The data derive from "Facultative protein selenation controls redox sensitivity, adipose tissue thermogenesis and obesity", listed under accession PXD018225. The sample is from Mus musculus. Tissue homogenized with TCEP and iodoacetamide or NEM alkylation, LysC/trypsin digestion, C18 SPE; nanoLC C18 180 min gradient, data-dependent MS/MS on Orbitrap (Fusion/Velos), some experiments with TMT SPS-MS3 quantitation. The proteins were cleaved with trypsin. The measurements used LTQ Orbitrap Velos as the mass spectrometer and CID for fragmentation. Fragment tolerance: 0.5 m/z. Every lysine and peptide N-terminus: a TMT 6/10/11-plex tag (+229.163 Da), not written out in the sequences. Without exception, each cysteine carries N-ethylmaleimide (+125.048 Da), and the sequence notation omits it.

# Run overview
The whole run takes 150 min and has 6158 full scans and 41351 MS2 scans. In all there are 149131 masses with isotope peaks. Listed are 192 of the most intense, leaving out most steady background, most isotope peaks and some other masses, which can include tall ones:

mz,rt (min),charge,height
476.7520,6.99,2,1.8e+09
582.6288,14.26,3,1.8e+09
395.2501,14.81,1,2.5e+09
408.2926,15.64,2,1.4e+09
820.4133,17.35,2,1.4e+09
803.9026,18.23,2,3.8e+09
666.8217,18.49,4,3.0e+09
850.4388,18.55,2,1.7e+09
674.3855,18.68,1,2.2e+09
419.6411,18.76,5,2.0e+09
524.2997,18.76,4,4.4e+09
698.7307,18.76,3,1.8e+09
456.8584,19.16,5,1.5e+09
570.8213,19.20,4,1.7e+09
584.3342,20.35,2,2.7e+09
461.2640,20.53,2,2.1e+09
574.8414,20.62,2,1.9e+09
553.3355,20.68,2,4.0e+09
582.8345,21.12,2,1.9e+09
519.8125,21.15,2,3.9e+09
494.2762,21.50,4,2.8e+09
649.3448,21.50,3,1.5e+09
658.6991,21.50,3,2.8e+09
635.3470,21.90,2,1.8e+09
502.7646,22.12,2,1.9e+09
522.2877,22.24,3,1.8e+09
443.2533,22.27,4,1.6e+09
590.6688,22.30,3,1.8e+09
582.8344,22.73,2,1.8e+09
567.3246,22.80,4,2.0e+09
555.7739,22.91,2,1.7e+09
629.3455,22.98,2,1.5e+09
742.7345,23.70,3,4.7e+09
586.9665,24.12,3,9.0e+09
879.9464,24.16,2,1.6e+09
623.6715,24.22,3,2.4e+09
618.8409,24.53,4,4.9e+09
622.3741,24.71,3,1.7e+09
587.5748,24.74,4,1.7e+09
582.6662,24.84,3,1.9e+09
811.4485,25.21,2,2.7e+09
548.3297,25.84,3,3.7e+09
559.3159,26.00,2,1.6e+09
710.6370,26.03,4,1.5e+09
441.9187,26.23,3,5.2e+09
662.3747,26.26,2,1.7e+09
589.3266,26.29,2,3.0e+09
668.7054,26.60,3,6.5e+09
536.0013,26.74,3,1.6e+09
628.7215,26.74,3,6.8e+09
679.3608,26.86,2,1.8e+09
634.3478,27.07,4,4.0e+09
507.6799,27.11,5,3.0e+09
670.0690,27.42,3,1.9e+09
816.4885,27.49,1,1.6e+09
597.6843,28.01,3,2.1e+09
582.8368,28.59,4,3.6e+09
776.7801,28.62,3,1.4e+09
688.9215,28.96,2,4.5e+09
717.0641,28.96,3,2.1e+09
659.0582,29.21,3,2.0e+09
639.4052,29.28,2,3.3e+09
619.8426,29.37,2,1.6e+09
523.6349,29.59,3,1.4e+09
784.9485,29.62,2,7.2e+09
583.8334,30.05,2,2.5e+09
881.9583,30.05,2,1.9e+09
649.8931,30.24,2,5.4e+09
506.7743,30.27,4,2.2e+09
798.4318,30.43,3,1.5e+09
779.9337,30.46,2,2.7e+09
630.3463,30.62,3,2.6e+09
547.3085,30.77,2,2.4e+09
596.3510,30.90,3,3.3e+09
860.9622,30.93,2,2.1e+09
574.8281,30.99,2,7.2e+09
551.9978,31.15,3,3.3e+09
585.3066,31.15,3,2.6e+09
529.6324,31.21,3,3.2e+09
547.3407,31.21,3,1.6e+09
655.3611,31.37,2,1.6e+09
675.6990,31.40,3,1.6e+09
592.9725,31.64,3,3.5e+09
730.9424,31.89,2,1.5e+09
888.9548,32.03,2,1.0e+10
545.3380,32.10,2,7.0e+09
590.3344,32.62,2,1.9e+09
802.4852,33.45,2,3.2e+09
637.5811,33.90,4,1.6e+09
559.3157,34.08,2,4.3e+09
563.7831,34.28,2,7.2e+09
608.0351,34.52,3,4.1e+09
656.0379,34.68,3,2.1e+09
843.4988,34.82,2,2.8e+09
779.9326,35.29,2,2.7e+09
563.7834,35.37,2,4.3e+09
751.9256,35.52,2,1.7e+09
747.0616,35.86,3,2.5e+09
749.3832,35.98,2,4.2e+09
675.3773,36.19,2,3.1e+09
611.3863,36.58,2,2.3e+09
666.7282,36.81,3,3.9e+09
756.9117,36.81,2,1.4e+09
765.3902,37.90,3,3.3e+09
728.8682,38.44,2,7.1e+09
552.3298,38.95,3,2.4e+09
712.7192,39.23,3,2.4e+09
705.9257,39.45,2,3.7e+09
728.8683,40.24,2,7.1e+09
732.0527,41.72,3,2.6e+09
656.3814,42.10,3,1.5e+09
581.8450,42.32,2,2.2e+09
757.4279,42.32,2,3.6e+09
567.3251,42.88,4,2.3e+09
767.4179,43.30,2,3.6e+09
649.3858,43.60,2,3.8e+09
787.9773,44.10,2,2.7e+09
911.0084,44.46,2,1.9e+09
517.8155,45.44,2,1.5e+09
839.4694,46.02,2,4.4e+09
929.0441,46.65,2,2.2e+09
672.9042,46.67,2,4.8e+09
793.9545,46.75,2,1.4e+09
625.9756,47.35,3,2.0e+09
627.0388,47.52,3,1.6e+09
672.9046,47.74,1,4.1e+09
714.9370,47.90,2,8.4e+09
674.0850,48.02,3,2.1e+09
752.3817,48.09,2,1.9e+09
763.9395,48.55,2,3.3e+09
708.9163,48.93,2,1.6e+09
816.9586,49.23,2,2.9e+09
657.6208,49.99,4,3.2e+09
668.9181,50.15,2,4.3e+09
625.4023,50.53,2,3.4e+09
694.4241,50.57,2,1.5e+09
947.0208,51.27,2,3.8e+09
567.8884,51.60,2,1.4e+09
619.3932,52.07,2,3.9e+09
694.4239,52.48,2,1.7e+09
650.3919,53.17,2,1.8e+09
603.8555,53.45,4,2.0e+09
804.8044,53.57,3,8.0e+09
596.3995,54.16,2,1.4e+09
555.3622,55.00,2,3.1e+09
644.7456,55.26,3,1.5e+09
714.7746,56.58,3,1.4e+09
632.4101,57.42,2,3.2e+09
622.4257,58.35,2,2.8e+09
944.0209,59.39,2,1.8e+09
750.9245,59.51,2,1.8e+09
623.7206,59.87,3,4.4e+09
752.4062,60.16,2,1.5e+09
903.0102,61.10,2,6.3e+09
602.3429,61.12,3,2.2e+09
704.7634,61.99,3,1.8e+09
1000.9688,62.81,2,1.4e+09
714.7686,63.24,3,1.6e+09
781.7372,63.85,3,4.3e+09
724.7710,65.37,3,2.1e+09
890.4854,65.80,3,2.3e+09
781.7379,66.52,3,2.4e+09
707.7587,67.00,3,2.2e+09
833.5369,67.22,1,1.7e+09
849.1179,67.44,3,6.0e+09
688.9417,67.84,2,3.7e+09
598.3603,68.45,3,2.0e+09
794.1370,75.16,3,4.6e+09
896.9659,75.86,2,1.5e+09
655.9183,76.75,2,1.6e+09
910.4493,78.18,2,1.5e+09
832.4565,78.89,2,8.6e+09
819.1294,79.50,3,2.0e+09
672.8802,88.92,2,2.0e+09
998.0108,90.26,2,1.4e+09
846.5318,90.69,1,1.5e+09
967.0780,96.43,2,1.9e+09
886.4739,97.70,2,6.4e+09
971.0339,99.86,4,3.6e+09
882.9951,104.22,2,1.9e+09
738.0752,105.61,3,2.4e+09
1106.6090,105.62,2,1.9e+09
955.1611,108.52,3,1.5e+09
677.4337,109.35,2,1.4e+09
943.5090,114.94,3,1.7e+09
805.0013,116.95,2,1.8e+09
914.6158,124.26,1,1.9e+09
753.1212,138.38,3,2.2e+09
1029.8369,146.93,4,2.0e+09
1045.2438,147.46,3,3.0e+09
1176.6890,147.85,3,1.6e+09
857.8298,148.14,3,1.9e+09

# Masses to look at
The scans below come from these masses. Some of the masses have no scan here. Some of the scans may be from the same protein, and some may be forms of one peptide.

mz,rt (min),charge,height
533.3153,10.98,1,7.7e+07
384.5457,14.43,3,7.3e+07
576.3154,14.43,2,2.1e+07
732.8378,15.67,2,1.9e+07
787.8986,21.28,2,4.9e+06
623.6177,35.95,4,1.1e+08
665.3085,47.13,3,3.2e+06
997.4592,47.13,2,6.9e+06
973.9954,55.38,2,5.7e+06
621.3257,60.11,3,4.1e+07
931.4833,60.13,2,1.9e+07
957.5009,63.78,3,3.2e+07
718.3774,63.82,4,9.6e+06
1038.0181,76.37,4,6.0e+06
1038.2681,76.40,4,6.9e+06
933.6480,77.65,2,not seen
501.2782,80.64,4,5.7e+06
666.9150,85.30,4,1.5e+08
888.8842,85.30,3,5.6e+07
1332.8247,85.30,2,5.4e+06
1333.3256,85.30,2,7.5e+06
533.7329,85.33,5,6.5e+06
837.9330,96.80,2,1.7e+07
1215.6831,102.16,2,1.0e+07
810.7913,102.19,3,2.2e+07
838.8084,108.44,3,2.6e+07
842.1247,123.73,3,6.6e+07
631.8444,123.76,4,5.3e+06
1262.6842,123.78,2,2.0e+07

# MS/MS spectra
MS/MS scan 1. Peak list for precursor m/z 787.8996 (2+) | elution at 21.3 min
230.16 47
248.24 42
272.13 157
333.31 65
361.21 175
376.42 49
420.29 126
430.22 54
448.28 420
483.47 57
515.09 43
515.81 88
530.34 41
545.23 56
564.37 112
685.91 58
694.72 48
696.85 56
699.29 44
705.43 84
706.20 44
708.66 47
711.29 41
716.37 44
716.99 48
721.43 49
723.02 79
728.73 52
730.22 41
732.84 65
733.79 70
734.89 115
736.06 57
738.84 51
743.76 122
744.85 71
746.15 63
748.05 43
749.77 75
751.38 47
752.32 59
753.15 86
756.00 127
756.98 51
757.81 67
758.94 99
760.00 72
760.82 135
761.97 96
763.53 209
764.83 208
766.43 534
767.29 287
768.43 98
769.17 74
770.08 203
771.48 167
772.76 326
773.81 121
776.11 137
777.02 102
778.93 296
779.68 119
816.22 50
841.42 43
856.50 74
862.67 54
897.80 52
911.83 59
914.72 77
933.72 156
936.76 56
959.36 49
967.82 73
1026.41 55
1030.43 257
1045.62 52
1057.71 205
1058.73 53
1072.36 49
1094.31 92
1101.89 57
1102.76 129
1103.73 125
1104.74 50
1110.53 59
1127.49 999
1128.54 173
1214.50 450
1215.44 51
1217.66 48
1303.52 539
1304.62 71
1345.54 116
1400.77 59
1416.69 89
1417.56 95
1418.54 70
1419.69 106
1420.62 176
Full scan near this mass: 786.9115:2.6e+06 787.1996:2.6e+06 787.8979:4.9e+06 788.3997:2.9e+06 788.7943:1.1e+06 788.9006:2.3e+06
Ranking:
- MSPPPSSFNEPR - 0.99
From: Ribonucleoprotein PTB-binding 1 (Raver1, Q9CW46)
Identified fragments: y2 272.13; a1 333.31; b1 361.21; a2 420.29; b2-H2O 430.22; b2 448.28; y4 515.09; y9++ 515.81; b3 545.23; y10++ 564.37; a5 711.29; b5-H2O 721.43; prec-H2O++ 778.93; y9 1030.43; y10-NH3 1110.53; y10 1127.49; y10 iso1 1128.54; y11 1214.50; y11 iso1 1215.44; b10 1303.52; b10 iso1 1304.62; b11 1400.77

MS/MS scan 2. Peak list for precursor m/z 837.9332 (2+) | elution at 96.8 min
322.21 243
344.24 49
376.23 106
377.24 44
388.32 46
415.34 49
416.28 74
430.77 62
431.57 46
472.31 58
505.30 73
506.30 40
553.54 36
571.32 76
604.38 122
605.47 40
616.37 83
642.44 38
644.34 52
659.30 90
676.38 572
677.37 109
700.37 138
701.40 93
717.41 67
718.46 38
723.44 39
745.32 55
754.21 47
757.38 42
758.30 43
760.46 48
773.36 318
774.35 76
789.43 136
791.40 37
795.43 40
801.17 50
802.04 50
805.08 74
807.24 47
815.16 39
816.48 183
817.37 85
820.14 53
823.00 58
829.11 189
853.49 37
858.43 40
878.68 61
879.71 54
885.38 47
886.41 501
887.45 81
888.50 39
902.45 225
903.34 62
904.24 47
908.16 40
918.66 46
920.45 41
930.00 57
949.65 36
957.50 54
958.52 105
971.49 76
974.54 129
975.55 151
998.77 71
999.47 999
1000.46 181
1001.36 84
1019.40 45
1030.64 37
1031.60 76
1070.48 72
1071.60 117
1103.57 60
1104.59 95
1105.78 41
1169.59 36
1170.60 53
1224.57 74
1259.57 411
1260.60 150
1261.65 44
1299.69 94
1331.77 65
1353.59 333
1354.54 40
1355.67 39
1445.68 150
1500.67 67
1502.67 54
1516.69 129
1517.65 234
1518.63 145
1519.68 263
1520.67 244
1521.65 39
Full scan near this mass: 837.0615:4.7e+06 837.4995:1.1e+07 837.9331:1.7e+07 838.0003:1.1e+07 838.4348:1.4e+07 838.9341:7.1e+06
Ranking:
- WCELIPGAEFR - 0.99
From: Translation initiation factor eIF2 assembly protein (Cdc123, Q8CII2)
Identified fragments: y2 322.21; a1 388.32; b1 416.28; y4-NH3 505.30; a2 616.37; b2 644.34; y6-NH3 659.30; y6 676.38; y6 iso1 677.37; a3 745.32; b3 773.36; b3 iso1 774.35; y7 789.43; prec-H2O++ 829.11; a4 858.43; b4 886.41; b4 iso1 887.45; y8 902.45; y8 iso1 903.34; a5 971.49; b5 999.47; b5 iso1 1000.46; y9 1031.60; b8 1224.57; y10 1259.57; y10 iso1 1260.60; b9 1353.59; b9 iso1 1354.54; b10 1500.67

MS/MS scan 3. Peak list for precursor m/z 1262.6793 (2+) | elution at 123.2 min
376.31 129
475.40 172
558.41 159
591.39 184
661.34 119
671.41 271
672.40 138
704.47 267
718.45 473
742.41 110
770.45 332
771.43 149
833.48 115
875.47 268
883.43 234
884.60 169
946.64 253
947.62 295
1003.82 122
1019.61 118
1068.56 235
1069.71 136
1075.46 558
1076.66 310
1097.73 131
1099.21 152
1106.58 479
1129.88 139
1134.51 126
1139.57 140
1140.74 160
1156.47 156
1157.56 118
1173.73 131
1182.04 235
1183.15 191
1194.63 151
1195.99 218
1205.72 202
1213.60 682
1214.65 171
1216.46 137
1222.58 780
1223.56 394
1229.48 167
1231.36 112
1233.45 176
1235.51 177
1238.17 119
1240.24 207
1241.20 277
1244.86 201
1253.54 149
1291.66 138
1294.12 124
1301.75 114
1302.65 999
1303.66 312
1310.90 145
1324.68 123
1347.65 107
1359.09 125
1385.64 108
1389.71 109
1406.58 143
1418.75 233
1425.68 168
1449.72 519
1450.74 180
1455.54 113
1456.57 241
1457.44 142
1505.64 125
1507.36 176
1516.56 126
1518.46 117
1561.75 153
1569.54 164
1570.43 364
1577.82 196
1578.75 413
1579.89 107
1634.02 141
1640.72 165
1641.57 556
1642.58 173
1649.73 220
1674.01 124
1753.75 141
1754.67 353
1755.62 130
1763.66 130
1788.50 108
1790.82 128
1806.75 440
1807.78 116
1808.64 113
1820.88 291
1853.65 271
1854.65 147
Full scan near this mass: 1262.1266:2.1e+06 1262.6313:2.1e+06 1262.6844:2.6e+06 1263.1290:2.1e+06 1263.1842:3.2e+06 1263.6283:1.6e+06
Ranking:
- IFTLGNAEFPVSWDNEVK - 0.99
From: Actin-histidine N-methyltransferase (Setd3, Q91WC0)
Identified fragments: y1 376.31; y2 475.40; b3 591.39; b4 704.47; y4 718.45; y5 833.48; b6 875.47; b7 946.64; y6 1019.61; b8 1075.46; b8 iso1 1076.66; y7 1106.58; y8 1205.72; b9 1222.58; b9 iso1 1223.56; prec-H2O++ 1253.54; b10-H2O 1301.75; y9 1302.65; y9 iso1 1303.66; b11 1418.75; y10 1449.72; y10 iso1 1450.74; b12 1505.64; y11-NH3 1561.75; y11 1578.75; y11 iso1 1579.89; y12 1649.73; y13 1763.66; b14 1806.75; b14 iso1 1807.78; y14 1820.88

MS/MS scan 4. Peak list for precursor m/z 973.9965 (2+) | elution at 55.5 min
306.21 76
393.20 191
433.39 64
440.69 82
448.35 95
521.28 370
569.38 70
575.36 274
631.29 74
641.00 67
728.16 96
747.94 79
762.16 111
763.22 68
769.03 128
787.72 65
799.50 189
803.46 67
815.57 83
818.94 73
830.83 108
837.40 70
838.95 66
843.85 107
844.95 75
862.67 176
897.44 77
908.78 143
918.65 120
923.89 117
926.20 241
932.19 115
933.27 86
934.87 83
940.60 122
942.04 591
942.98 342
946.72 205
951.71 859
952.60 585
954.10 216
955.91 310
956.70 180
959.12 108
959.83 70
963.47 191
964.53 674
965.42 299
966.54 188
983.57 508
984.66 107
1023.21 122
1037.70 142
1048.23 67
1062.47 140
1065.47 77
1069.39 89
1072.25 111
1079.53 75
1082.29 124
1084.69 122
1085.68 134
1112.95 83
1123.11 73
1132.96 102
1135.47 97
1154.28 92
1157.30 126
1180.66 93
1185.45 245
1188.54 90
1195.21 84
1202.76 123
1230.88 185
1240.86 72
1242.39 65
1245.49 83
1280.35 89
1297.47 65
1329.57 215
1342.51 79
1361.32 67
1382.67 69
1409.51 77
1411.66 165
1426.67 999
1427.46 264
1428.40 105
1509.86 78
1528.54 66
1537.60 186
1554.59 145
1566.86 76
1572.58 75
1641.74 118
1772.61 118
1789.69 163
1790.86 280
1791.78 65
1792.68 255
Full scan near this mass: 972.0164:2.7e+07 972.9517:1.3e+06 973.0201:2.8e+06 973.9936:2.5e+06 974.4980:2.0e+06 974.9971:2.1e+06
Ranking:
- YQPSYDTTILTEMR - 0.99
From: Upstream-binding protein 1 (Ubp1, Q811S7)
Identified fragments: y2 306.21; b1 393.20; b2 521.28; y5-H2O 631.29; y8 964.53; b6 983.57; b6 iso1 984.66; y9-NH3 1062.47; y9 1079.53; b8 1185.45; y11 1329.57; b10 1411.66; y12 1426.67; y13 1554.59; b12 1641.74

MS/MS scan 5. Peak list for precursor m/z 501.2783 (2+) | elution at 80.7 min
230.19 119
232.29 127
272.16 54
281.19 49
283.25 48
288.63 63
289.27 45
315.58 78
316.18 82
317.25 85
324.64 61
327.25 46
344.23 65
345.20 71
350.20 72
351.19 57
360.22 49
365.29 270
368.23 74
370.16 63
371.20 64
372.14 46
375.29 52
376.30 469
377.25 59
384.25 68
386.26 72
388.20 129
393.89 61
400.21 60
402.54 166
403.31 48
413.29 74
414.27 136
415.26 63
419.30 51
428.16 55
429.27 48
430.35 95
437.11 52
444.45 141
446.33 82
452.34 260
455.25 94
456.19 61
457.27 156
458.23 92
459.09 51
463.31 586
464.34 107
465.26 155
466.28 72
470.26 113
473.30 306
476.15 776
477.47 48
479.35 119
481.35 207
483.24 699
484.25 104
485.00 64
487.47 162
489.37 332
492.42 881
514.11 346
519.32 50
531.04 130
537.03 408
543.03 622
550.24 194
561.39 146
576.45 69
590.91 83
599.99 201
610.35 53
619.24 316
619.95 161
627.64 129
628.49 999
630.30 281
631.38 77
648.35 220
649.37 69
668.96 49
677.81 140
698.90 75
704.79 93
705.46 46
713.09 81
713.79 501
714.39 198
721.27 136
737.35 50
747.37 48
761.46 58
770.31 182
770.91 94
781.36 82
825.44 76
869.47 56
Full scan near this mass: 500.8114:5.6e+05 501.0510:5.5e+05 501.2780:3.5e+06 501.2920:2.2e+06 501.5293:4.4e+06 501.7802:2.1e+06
Ranking: no peptide assigned

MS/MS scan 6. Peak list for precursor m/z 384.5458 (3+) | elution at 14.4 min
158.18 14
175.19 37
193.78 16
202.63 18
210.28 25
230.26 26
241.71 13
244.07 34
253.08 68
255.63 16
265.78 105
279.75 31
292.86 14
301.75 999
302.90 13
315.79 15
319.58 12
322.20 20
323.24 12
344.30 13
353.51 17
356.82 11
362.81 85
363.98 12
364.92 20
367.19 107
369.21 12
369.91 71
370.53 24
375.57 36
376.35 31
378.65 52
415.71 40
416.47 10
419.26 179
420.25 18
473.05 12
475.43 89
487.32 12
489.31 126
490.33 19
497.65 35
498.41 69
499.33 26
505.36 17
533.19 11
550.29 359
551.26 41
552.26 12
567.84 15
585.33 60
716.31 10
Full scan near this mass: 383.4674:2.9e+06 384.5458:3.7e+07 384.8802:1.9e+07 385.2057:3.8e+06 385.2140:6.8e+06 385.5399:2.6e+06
Ranking:
- RTDMPFR - 0.99
From: Alpha-N-acetylgalactosaminidase (Naga, Q9QWR8)
Identified fragments: y1 175.19; y3++ 210.28; b3++ 301.75; b4++ 367.19; prec-H2O+++ 378.65; b5++ 415.71; y3 419.26; y3 iso1 420.25; b6++ 489.31; y4 550.29; y4 iso1 551.26; b3-NH3 585.33

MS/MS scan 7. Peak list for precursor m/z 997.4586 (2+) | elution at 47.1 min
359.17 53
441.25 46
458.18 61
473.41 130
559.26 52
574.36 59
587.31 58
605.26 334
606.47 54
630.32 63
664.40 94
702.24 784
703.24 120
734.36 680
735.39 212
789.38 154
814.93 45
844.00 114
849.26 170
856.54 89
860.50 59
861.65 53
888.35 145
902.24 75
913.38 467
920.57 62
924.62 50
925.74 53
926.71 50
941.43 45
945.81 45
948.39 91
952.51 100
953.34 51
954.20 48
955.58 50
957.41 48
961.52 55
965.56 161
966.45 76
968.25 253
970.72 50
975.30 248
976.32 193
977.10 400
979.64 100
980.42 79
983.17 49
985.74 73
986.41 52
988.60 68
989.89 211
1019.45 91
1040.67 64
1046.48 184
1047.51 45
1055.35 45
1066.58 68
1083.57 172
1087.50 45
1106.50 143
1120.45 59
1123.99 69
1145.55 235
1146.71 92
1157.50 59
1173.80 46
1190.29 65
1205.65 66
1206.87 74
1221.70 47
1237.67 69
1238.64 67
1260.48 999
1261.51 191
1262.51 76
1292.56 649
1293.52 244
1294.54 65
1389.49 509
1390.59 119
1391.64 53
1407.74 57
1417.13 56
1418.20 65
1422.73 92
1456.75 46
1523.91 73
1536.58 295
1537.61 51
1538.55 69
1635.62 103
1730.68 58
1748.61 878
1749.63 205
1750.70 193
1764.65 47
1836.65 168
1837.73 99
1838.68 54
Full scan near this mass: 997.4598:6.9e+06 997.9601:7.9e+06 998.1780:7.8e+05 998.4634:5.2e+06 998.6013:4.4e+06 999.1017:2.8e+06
Ranking:
- ECDSVSAVDEFPDAR - 0.99
From: OTU domain-containing protein 4 (Otud4, B2RRE7)
Identified fragments: b1 359.17; y4-NH3 441.25; y4 458.18; a2 559.26; y5 605.26; b3 702.24; b3 iso1 703.24; y6 734.36; y6 iso1 735.39; b4 789.38; y7 849.26; b5 888.35; y8 948.39; b6-H2O 957.41; b6 975.30; b6 iso1 976.32; y9 1019.45; b7 1046.48; b7 iso1 1047.51; y10 1106.50; b8 1145.55; b8 iso1 1146.71; y11 1205.65; b9 1260.48; b9 iso1 1261.51; y12 1292.56; y12 iso1 1293.52; b10 1389.49; b10 iso1 1390.59; y13 1407.74; b11 1536.58; b11 iso1 1537.61; y14 1635.62; b13-H2O 1730.68; b13 1748.61; b13 iso1 1749.63

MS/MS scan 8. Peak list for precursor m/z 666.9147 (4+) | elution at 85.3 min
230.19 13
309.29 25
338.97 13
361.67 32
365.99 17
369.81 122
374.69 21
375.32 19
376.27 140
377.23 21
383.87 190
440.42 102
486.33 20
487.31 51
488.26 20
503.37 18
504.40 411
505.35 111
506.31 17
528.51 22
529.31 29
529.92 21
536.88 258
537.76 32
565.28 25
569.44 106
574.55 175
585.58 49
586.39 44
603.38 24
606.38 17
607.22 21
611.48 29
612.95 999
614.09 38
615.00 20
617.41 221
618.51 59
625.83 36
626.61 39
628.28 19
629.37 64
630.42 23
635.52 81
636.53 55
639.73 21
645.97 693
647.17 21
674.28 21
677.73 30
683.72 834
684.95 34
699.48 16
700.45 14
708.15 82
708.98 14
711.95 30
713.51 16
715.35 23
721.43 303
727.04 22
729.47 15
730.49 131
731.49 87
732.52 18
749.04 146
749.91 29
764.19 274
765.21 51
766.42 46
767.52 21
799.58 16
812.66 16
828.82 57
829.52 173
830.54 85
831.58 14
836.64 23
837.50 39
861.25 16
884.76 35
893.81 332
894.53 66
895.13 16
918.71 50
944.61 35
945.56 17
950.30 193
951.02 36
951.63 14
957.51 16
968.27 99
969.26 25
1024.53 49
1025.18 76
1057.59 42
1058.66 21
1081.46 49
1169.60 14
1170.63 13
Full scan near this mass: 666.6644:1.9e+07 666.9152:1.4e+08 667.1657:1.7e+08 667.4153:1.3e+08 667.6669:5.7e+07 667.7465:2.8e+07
Ranking:
- ALNTHIEELKLDVLLQK - 0.99
From: Regulator of microtubule dynamics protein 2 (Rmdn2, Q8BSE0)
Identified fragments: y1 376.27; y1 iso1 377.23; b5++ 383.87; b6++ 440.42; y2-H2O 486.33; y2-NH3 487.31; y2-NH3 iso1 488.26; y2 504.40; y2 iso1 505.35; y7++ 529.31; b10+++ 536.88; b8++ 569.44; b11+++ 574.55; b12+++ 612.95; y3 617.41; y3 iso1 618.51; b9++ 625.83; b4 629.37; b4 iso1 630.42; b13+++ 645.97; b14+++ 683.72; y8++ 708.15; b15+++ 721.43; y4 730.49; y5 829.52; y5 iso1 830.54; y11++ 893.81; b12++ 918.71; y6 944.61; y6 iso1 945.56; y12++ 950.30; b13++ 968.27; y7 1057.59; y7 iso1 1058.66

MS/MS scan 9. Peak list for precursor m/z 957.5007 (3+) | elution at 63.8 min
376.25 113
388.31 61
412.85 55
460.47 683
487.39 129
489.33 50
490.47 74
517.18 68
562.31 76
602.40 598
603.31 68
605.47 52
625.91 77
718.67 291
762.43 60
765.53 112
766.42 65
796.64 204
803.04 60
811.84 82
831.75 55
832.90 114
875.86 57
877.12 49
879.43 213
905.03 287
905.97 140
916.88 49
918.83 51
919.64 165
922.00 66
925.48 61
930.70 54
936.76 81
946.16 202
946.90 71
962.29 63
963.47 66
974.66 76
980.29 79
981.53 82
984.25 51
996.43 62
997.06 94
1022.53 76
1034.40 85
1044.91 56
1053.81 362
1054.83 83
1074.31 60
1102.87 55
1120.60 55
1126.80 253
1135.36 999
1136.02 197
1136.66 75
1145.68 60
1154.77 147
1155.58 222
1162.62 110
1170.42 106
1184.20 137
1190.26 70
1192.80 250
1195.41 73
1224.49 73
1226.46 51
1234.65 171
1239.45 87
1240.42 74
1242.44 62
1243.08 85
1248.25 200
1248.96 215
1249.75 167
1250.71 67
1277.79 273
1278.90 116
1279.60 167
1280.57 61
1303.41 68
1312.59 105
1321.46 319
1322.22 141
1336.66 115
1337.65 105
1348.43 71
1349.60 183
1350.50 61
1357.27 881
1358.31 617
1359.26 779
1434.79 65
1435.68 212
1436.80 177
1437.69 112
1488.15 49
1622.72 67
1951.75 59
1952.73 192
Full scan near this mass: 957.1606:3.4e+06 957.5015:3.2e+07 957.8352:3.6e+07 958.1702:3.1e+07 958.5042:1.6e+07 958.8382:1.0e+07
Ranking:
- SAVDYNTCAGVWSQDKWK - 0.99
From: YTH domain-containing family protein 2 (Ythdf2, Q91YT7)
Identified fragments: y1 376.25; b2 388.31; y3++ 460.47; b3 487.39; y2 562.31; b4 602.40; b4 iso1 603.31; b11++ or y7++ 718.67; b5 765.53; b5 iso1 766.42; y9++ 796.64; b12++ 811.84; b6 879.43; b14++ 918.83; y3 919.64; y11++ 946.16; b7-NH3 963.47; b7 980.29; y12++ 996.43; y4 1034.40; y13++ 1053.81; y14++ 1135.36; y5-NH3 1145.68; y5 1162.62; y15++ 1192.80; b17-H2O++ or b17-NH3++ 1239.45; y16++ 1242.44; b17++ 1248.25; y17++ 1277.79; b9 1279.60; b9 iso1 1280.57; b10 1336.66; b10 iso1 1337.65; b11 or y7 1435.68; b15 1951.75

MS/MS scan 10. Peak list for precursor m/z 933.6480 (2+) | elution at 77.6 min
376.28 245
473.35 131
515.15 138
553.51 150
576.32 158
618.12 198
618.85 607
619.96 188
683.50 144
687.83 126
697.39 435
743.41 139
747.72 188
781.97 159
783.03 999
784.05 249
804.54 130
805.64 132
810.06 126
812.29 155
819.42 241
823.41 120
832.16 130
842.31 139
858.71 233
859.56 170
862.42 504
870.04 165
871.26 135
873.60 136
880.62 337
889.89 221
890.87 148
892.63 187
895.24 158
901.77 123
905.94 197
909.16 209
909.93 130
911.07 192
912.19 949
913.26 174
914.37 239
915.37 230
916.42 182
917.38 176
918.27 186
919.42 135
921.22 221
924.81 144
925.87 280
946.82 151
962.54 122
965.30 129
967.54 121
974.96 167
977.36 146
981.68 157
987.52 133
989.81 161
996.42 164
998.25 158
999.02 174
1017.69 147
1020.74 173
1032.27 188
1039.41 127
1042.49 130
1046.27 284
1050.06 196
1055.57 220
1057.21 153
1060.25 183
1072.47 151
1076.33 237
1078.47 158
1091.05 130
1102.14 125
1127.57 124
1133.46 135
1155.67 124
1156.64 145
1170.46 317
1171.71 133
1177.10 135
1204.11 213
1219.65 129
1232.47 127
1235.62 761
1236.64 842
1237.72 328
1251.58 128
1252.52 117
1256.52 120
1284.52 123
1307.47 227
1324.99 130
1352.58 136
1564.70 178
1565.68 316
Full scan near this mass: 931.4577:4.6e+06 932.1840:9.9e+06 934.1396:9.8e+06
Ranking: unknown

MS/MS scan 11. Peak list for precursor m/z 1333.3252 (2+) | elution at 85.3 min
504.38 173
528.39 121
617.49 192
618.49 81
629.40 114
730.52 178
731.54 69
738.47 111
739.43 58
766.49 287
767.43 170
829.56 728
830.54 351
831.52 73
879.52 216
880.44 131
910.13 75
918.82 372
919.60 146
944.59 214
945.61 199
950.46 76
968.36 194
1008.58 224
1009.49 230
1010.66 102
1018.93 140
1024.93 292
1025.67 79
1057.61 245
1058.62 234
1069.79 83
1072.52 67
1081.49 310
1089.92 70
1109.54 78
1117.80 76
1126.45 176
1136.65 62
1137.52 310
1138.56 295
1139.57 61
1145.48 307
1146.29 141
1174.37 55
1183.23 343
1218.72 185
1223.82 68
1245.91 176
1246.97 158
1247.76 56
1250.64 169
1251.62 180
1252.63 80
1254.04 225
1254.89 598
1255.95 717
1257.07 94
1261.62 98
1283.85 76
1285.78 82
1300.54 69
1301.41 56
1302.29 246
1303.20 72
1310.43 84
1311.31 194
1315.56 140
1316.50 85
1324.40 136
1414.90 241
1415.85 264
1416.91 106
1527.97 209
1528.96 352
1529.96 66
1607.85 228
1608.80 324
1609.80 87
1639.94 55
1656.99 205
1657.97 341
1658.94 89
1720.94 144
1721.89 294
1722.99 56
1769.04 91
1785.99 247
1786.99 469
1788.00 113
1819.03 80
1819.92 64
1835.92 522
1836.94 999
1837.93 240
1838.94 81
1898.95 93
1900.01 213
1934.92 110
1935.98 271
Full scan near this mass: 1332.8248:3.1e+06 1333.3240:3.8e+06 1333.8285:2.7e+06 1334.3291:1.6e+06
Ranking:
- ALNTHIEELKLDVLLQK at M+1 - 0.98
From: Regulator of microtubule dynamics protein 2 (Rmdn2, Q8BSE0)
Identified fragments: y2 504.38; b3 528.39; y3 617.49; y3 iso1 618.49; b4 629.40; y4 730.52; y4 iso1 731.54; a5 738.47; b5 766.49; b5 iso1 767.43; y5 829.56; y5 iso1 830.54; b6 879.52; b6 iso1 880.44; b12++ 918.82; y6 944.59; b7 1008.58; y7 1057.61; b15++ 1081.49; a8 1109.54; y15++ 1126.45; b8 1137.52; b16++ 1145.48; b9 1250.64; y8 1414.90; y8 iso1 1415.85; y9 1527.97; b10 1607.85; y10-NH3 1639.94; y10 1656.99; b11 1720.94; y11-NH3 1769.04; y11 1785.99; b12-NH3 1819.03; b12-NH3 iso1 1819.92; b12 1835.92; y12 1898.95; b13 1934.92

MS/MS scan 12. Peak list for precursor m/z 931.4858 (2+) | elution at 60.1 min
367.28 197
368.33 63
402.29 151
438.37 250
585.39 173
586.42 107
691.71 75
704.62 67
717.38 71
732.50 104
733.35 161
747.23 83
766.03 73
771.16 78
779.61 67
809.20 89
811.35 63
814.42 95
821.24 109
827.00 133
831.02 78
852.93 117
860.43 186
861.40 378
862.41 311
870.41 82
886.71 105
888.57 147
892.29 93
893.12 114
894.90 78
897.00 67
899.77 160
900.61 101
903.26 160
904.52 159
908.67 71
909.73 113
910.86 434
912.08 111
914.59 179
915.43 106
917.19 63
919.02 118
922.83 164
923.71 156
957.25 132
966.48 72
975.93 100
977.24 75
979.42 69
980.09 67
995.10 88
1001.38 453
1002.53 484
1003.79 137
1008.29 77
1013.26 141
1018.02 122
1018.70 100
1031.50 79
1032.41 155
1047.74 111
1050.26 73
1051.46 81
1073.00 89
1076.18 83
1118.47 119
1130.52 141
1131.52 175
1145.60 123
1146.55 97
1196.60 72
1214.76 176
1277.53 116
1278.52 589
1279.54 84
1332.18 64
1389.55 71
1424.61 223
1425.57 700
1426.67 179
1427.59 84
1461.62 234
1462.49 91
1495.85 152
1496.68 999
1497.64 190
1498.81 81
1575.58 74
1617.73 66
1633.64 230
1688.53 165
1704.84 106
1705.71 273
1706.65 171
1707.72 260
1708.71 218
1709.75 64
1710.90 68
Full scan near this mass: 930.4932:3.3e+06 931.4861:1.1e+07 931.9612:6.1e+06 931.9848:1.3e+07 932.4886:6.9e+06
Ranking:
- HAFFEGLNWENIR - 0.99
From: Serine/threonine-protein kinase MRCK beta (Cdc42bpb, Q7TT50)
Identified fragments: b1 367.28; b1 iso1 368.33; y3 402.29; b2 438.37; b3 585.39; y5 717.38; b4 732.50; y6-NH3 814.42; b5 861.40; y8 1001.38; b7 1031.50; y9 1130.52; b8 1145.60; b8 iso1 1146.55; y10 1277.53; y11 1424.61; y12 1495.85

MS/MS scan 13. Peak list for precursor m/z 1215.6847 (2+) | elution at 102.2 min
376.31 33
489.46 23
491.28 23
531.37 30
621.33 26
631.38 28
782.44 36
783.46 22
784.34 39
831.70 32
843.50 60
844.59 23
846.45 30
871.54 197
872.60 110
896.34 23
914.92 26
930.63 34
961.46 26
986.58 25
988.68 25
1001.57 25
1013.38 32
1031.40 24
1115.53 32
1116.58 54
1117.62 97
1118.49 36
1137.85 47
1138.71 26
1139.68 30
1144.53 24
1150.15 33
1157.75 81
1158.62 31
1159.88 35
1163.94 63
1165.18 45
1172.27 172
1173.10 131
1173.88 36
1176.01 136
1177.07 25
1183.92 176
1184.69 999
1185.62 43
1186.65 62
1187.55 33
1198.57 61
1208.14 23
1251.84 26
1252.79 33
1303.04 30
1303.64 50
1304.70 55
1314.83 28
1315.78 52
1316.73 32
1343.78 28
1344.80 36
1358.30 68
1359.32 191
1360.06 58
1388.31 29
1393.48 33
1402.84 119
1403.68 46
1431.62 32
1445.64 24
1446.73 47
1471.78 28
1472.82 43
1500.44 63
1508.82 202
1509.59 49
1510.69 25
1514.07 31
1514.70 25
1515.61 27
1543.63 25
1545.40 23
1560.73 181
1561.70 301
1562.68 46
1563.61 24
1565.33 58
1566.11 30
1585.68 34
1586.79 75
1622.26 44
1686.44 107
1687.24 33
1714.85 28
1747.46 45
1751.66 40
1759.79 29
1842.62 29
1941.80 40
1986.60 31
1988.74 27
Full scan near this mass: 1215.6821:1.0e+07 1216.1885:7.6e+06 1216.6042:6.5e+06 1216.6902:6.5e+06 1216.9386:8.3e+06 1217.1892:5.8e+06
Ranking:
- TISPQNMDILQNPLM[+15.9949]IK - 0.95
From: Alpha-N-acetylgalactosaminidase (Naga, Q9QWR8)
Identified fragments: y1 376.31; y2 489.46; b3 531.37; y5 846.45; b7 1001.57; b8 1116.58; y8-NH3 1184.69; y8-NH3 iso1 1185.62; y9 1314.83; y11 1560.73

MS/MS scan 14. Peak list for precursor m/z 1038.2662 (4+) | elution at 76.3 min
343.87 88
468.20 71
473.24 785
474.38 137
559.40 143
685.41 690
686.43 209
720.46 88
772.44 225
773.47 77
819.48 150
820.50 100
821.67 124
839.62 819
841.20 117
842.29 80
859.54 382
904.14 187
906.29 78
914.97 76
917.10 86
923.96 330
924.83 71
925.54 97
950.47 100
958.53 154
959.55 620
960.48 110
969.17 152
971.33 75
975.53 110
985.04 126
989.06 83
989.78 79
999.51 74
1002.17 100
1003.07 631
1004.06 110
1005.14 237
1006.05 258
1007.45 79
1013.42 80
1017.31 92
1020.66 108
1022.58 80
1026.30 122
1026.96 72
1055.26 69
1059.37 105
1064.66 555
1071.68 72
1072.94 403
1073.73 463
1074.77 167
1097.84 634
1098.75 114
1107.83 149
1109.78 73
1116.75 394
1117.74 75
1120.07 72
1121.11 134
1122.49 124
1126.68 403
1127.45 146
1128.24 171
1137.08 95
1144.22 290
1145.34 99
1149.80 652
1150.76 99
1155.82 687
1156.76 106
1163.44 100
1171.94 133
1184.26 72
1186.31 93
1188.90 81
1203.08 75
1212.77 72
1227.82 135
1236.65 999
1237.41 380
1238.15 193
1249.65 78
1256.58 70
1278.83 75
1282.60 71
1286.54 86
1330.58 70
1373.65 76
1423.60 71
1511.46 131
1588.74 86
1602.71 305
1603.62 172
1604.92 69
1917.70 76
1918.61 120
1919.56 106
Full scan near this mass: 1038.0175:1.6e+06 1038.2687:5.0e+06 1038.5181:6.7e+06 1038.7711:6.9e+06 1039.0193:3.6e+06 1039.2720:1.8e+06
Ranking:
- VETPGTEEEEEEEEASPLQEPPGQVAGIVSSPDPK at M+1 - 0.85
- another sequence or form - 0.15
From: Solute carrier family 52, riboflavin transporter, member 2 (Slc52a2, Q9D8F3)
Identified fragments: y2 473.24; y2 iso1 474.38; b3 559.40; y4 685.41; y4 iso1 686.43; y5 772.44; y5 iso1 773.47; y15++ 839.62; y6 859.54; y16++ 904.14; b14++ 923.96; b7-H2O 925.54; y7 958.53; b16++ 1003.07; y8 1071.68; y19++ 1072.94; y20-H2O++ or b18++ 1107.83; y20++ 1116.75; b19++ 1171.94; b20-H2O++ 1227.82; b20++ 1236.65; b10 1330.58; b26++ 1511.46; b12 1588.74; b15 1917.70

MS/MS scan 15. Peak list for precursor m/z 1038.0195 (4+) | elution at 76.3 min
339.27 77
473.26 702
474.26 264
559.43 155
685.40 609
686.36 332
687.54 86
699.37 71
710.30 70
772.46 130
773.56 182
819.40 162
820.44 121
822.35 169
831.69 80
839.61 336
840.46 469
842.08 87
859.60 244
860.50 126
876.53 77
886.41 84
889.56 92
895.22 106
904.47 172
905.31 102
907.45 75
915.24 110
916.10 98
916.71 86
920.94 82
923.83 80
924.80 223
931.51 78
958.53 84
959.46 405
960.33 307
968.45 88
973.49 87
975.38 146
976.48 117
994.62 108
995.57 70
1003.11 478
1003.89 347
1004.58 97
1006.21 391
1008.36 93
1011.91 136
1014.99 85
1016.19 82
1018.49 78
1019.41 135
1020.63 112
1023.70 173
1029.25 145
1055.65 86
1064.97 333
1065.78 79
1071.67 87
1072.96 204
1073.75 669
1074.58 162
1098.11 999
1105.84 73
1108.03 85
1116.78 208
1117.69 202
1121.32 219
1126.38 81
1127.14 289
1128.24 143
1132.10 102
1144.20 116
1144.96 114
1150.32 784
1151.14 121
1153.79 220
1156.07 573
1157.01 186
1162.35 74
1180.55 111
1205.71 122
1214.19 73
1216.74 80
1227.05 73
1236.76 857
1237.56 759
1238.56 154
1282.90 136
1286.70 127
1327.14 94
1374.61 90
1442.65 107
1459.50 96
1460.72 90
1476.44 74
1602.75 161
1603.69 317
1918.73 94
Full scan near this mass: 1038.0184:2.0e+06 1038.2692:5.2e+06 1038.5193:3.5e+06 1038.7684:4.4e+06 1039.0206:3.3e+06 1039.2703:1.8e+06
Ranking:
- VETPGTEEEEEEEEASPLQEPPGQVAGIVSSPDPK - 0.90
From: Solute carrier family 52, riboflavin transporter, member 2 (Slc52a2, Q9D8F3)
Identified fragments: y2 473.26; y2 iso1 474.26; b3 559.43; y4 685.40; y4 iso1 686.36; y5 772.46; y15++ 839.61; y6 859.60; y6 iso1 860.50; b14++ 923.83; y7 958.53; y17++ 968.45; b16++ 1003.11; y8 1071.67; y19++ 1072.96; y20++ 1116.78; y22++ 1216.74; b20++ 1236.76; b11 1459.50; y28++ 1603.69

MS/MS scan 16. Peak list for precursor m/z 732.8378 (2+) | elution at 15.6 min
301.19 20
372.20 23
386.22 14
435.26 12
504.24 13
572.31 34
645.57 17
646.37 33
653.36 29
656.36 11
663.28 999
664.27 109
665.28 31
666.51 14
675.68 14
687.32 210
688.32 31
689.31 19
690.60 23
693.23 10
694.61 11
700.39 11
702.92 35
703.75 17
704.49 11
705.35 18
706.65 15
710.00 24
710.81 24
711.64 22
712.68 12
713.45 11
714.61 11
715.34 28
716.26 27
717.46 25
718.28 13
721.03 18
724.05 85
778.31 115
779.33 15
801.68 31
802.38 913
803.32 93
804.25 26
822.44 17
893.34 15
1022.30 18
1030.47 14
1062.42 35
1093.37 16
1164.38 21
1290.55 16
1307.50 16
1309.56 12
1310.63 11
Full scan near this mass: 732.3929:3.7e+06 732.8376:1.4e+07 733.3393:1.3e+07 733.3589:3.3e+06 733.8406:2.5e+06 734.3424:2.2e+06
Ranking:
- AAAEDDPYCR - 0.99
From: Oxysterol-binding protein-related protein 5 (Osbpl5, Q9ER64)
Identified fragments: b1 301.19; b2 372.20; b4 572.31; y4-NH3 646.37; y4 663.28; y4 iso1 664.27; b5 687.32; b5 iso1 688.32; prec-H2O++ 724.05; y5 778.31; y5 iso1 779.33; b6 802.38; b6 iso1 803.32; b8 1062.42; y9 1164.38; b9 1290.55

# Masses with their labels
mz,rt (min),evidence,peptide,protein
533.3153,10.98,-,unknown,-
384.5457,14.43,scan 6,RTDMPFR,Naga
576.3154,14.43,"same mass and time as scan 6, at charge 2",RTDMPFR,Naga
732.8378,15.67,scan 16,AAAEDDPYCR,Osbpl5
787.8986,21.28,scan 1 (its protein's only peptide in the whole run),MSPPPSSFNEPR,Raver1 (rests on one peptide)
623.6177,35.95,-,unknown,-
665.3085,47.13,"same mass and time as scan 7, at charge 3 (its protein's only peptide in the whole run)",ECDSVSAVDEFPDAR,Otud4 (rests on one peptide)
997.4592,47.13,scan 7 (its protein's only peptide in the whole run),ECDSVSAVDEFPDAR,Otud4 (rests on one peptide)
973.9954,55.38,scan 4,YQPSYDTTILTEMR,Ubp1
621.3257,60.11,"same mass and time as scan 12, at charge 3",HAFFEGLNWENIR,Cdc42bpb
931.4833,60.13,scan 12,HAFFEGLNWENIR,Cdc42bpb
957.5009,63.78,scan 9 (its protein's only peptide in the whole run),SAVDYNTCAGVWSQDKWK,Ythdf2 (rests on one peptide)
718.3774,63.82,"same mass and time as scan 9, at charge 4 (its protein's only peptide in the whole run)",SAVDYNTCAGVWSQDKWK,Ythdf2 (rests on one peptide)
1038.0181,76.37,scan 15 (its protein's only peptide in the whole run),VETPGTEEEEEEEEASPLQEPPGQVAGIVSSPDPK,Slc52a2 (rests on one peptide)
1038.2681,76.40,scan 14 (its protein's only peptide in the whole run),VETPGTEEEEEEEEASPLQEPPGQVAGIVSSPDPK at M+1,Slc52a2 (rests on one peptide)
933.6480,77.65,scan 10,unknown,-
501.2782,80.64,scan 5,unknown,-
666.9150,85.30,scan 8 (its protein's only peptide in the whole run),ALNTHIEELKLDVLLQK,Rmdn2 (rests on one peptide)
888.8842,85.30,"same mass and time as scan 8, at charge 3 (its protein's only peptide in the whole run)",ALNTHIEELKLDVLLQK,Rmdn2 (rests on one peptide)
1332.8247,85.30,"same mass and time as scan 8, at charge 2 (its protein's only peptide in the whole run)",ALNTHIEELKLDVLLQK,Rmdn2 (rests on one peptide)
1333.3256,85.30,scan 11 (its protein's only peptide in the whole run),ALNTHIEELKLDVLLQK at M+1,Rmdn2 (rests on one peptide)
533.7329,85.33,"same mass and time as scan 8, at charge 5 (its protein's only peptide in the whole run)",ALNTHIEELKLDVLLQK,Rmdn2 (rests on one peptide)
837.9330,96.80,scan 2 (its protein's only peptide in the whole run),WCELIPGAEFR,Cdc123 (rests on one peptide)
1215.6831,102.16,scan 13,TISPQNMDILQNPLM[+15.9949]IK,Naga
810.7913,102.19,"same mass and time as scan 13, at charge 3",TISPQNMDILQNPLM[+15.9949]IK,Naga
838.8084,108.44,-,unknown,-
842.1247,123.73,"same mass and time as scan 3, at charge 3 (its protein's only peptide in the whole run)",IFTLGNAEFPVSWDNEVK,Setd3 (rests on one peptide)
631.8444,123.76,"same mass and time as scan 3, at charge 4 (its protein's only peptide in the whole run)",IFTLGNAEFPVSWDNEVK,Setd3 (rests on one peptide)
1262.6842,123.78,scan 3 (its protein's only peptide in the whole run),IFTLGNAEFPVSWDNEVK,Setd3 (rests on one peptide)

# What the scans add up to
- Scans 6 and 13: 2 peptides of Alpha-N-acetylgalactosaminidase (Naga, Q9QWR8). These scans cover residues 288-304 and 344-350 of its 415 residues.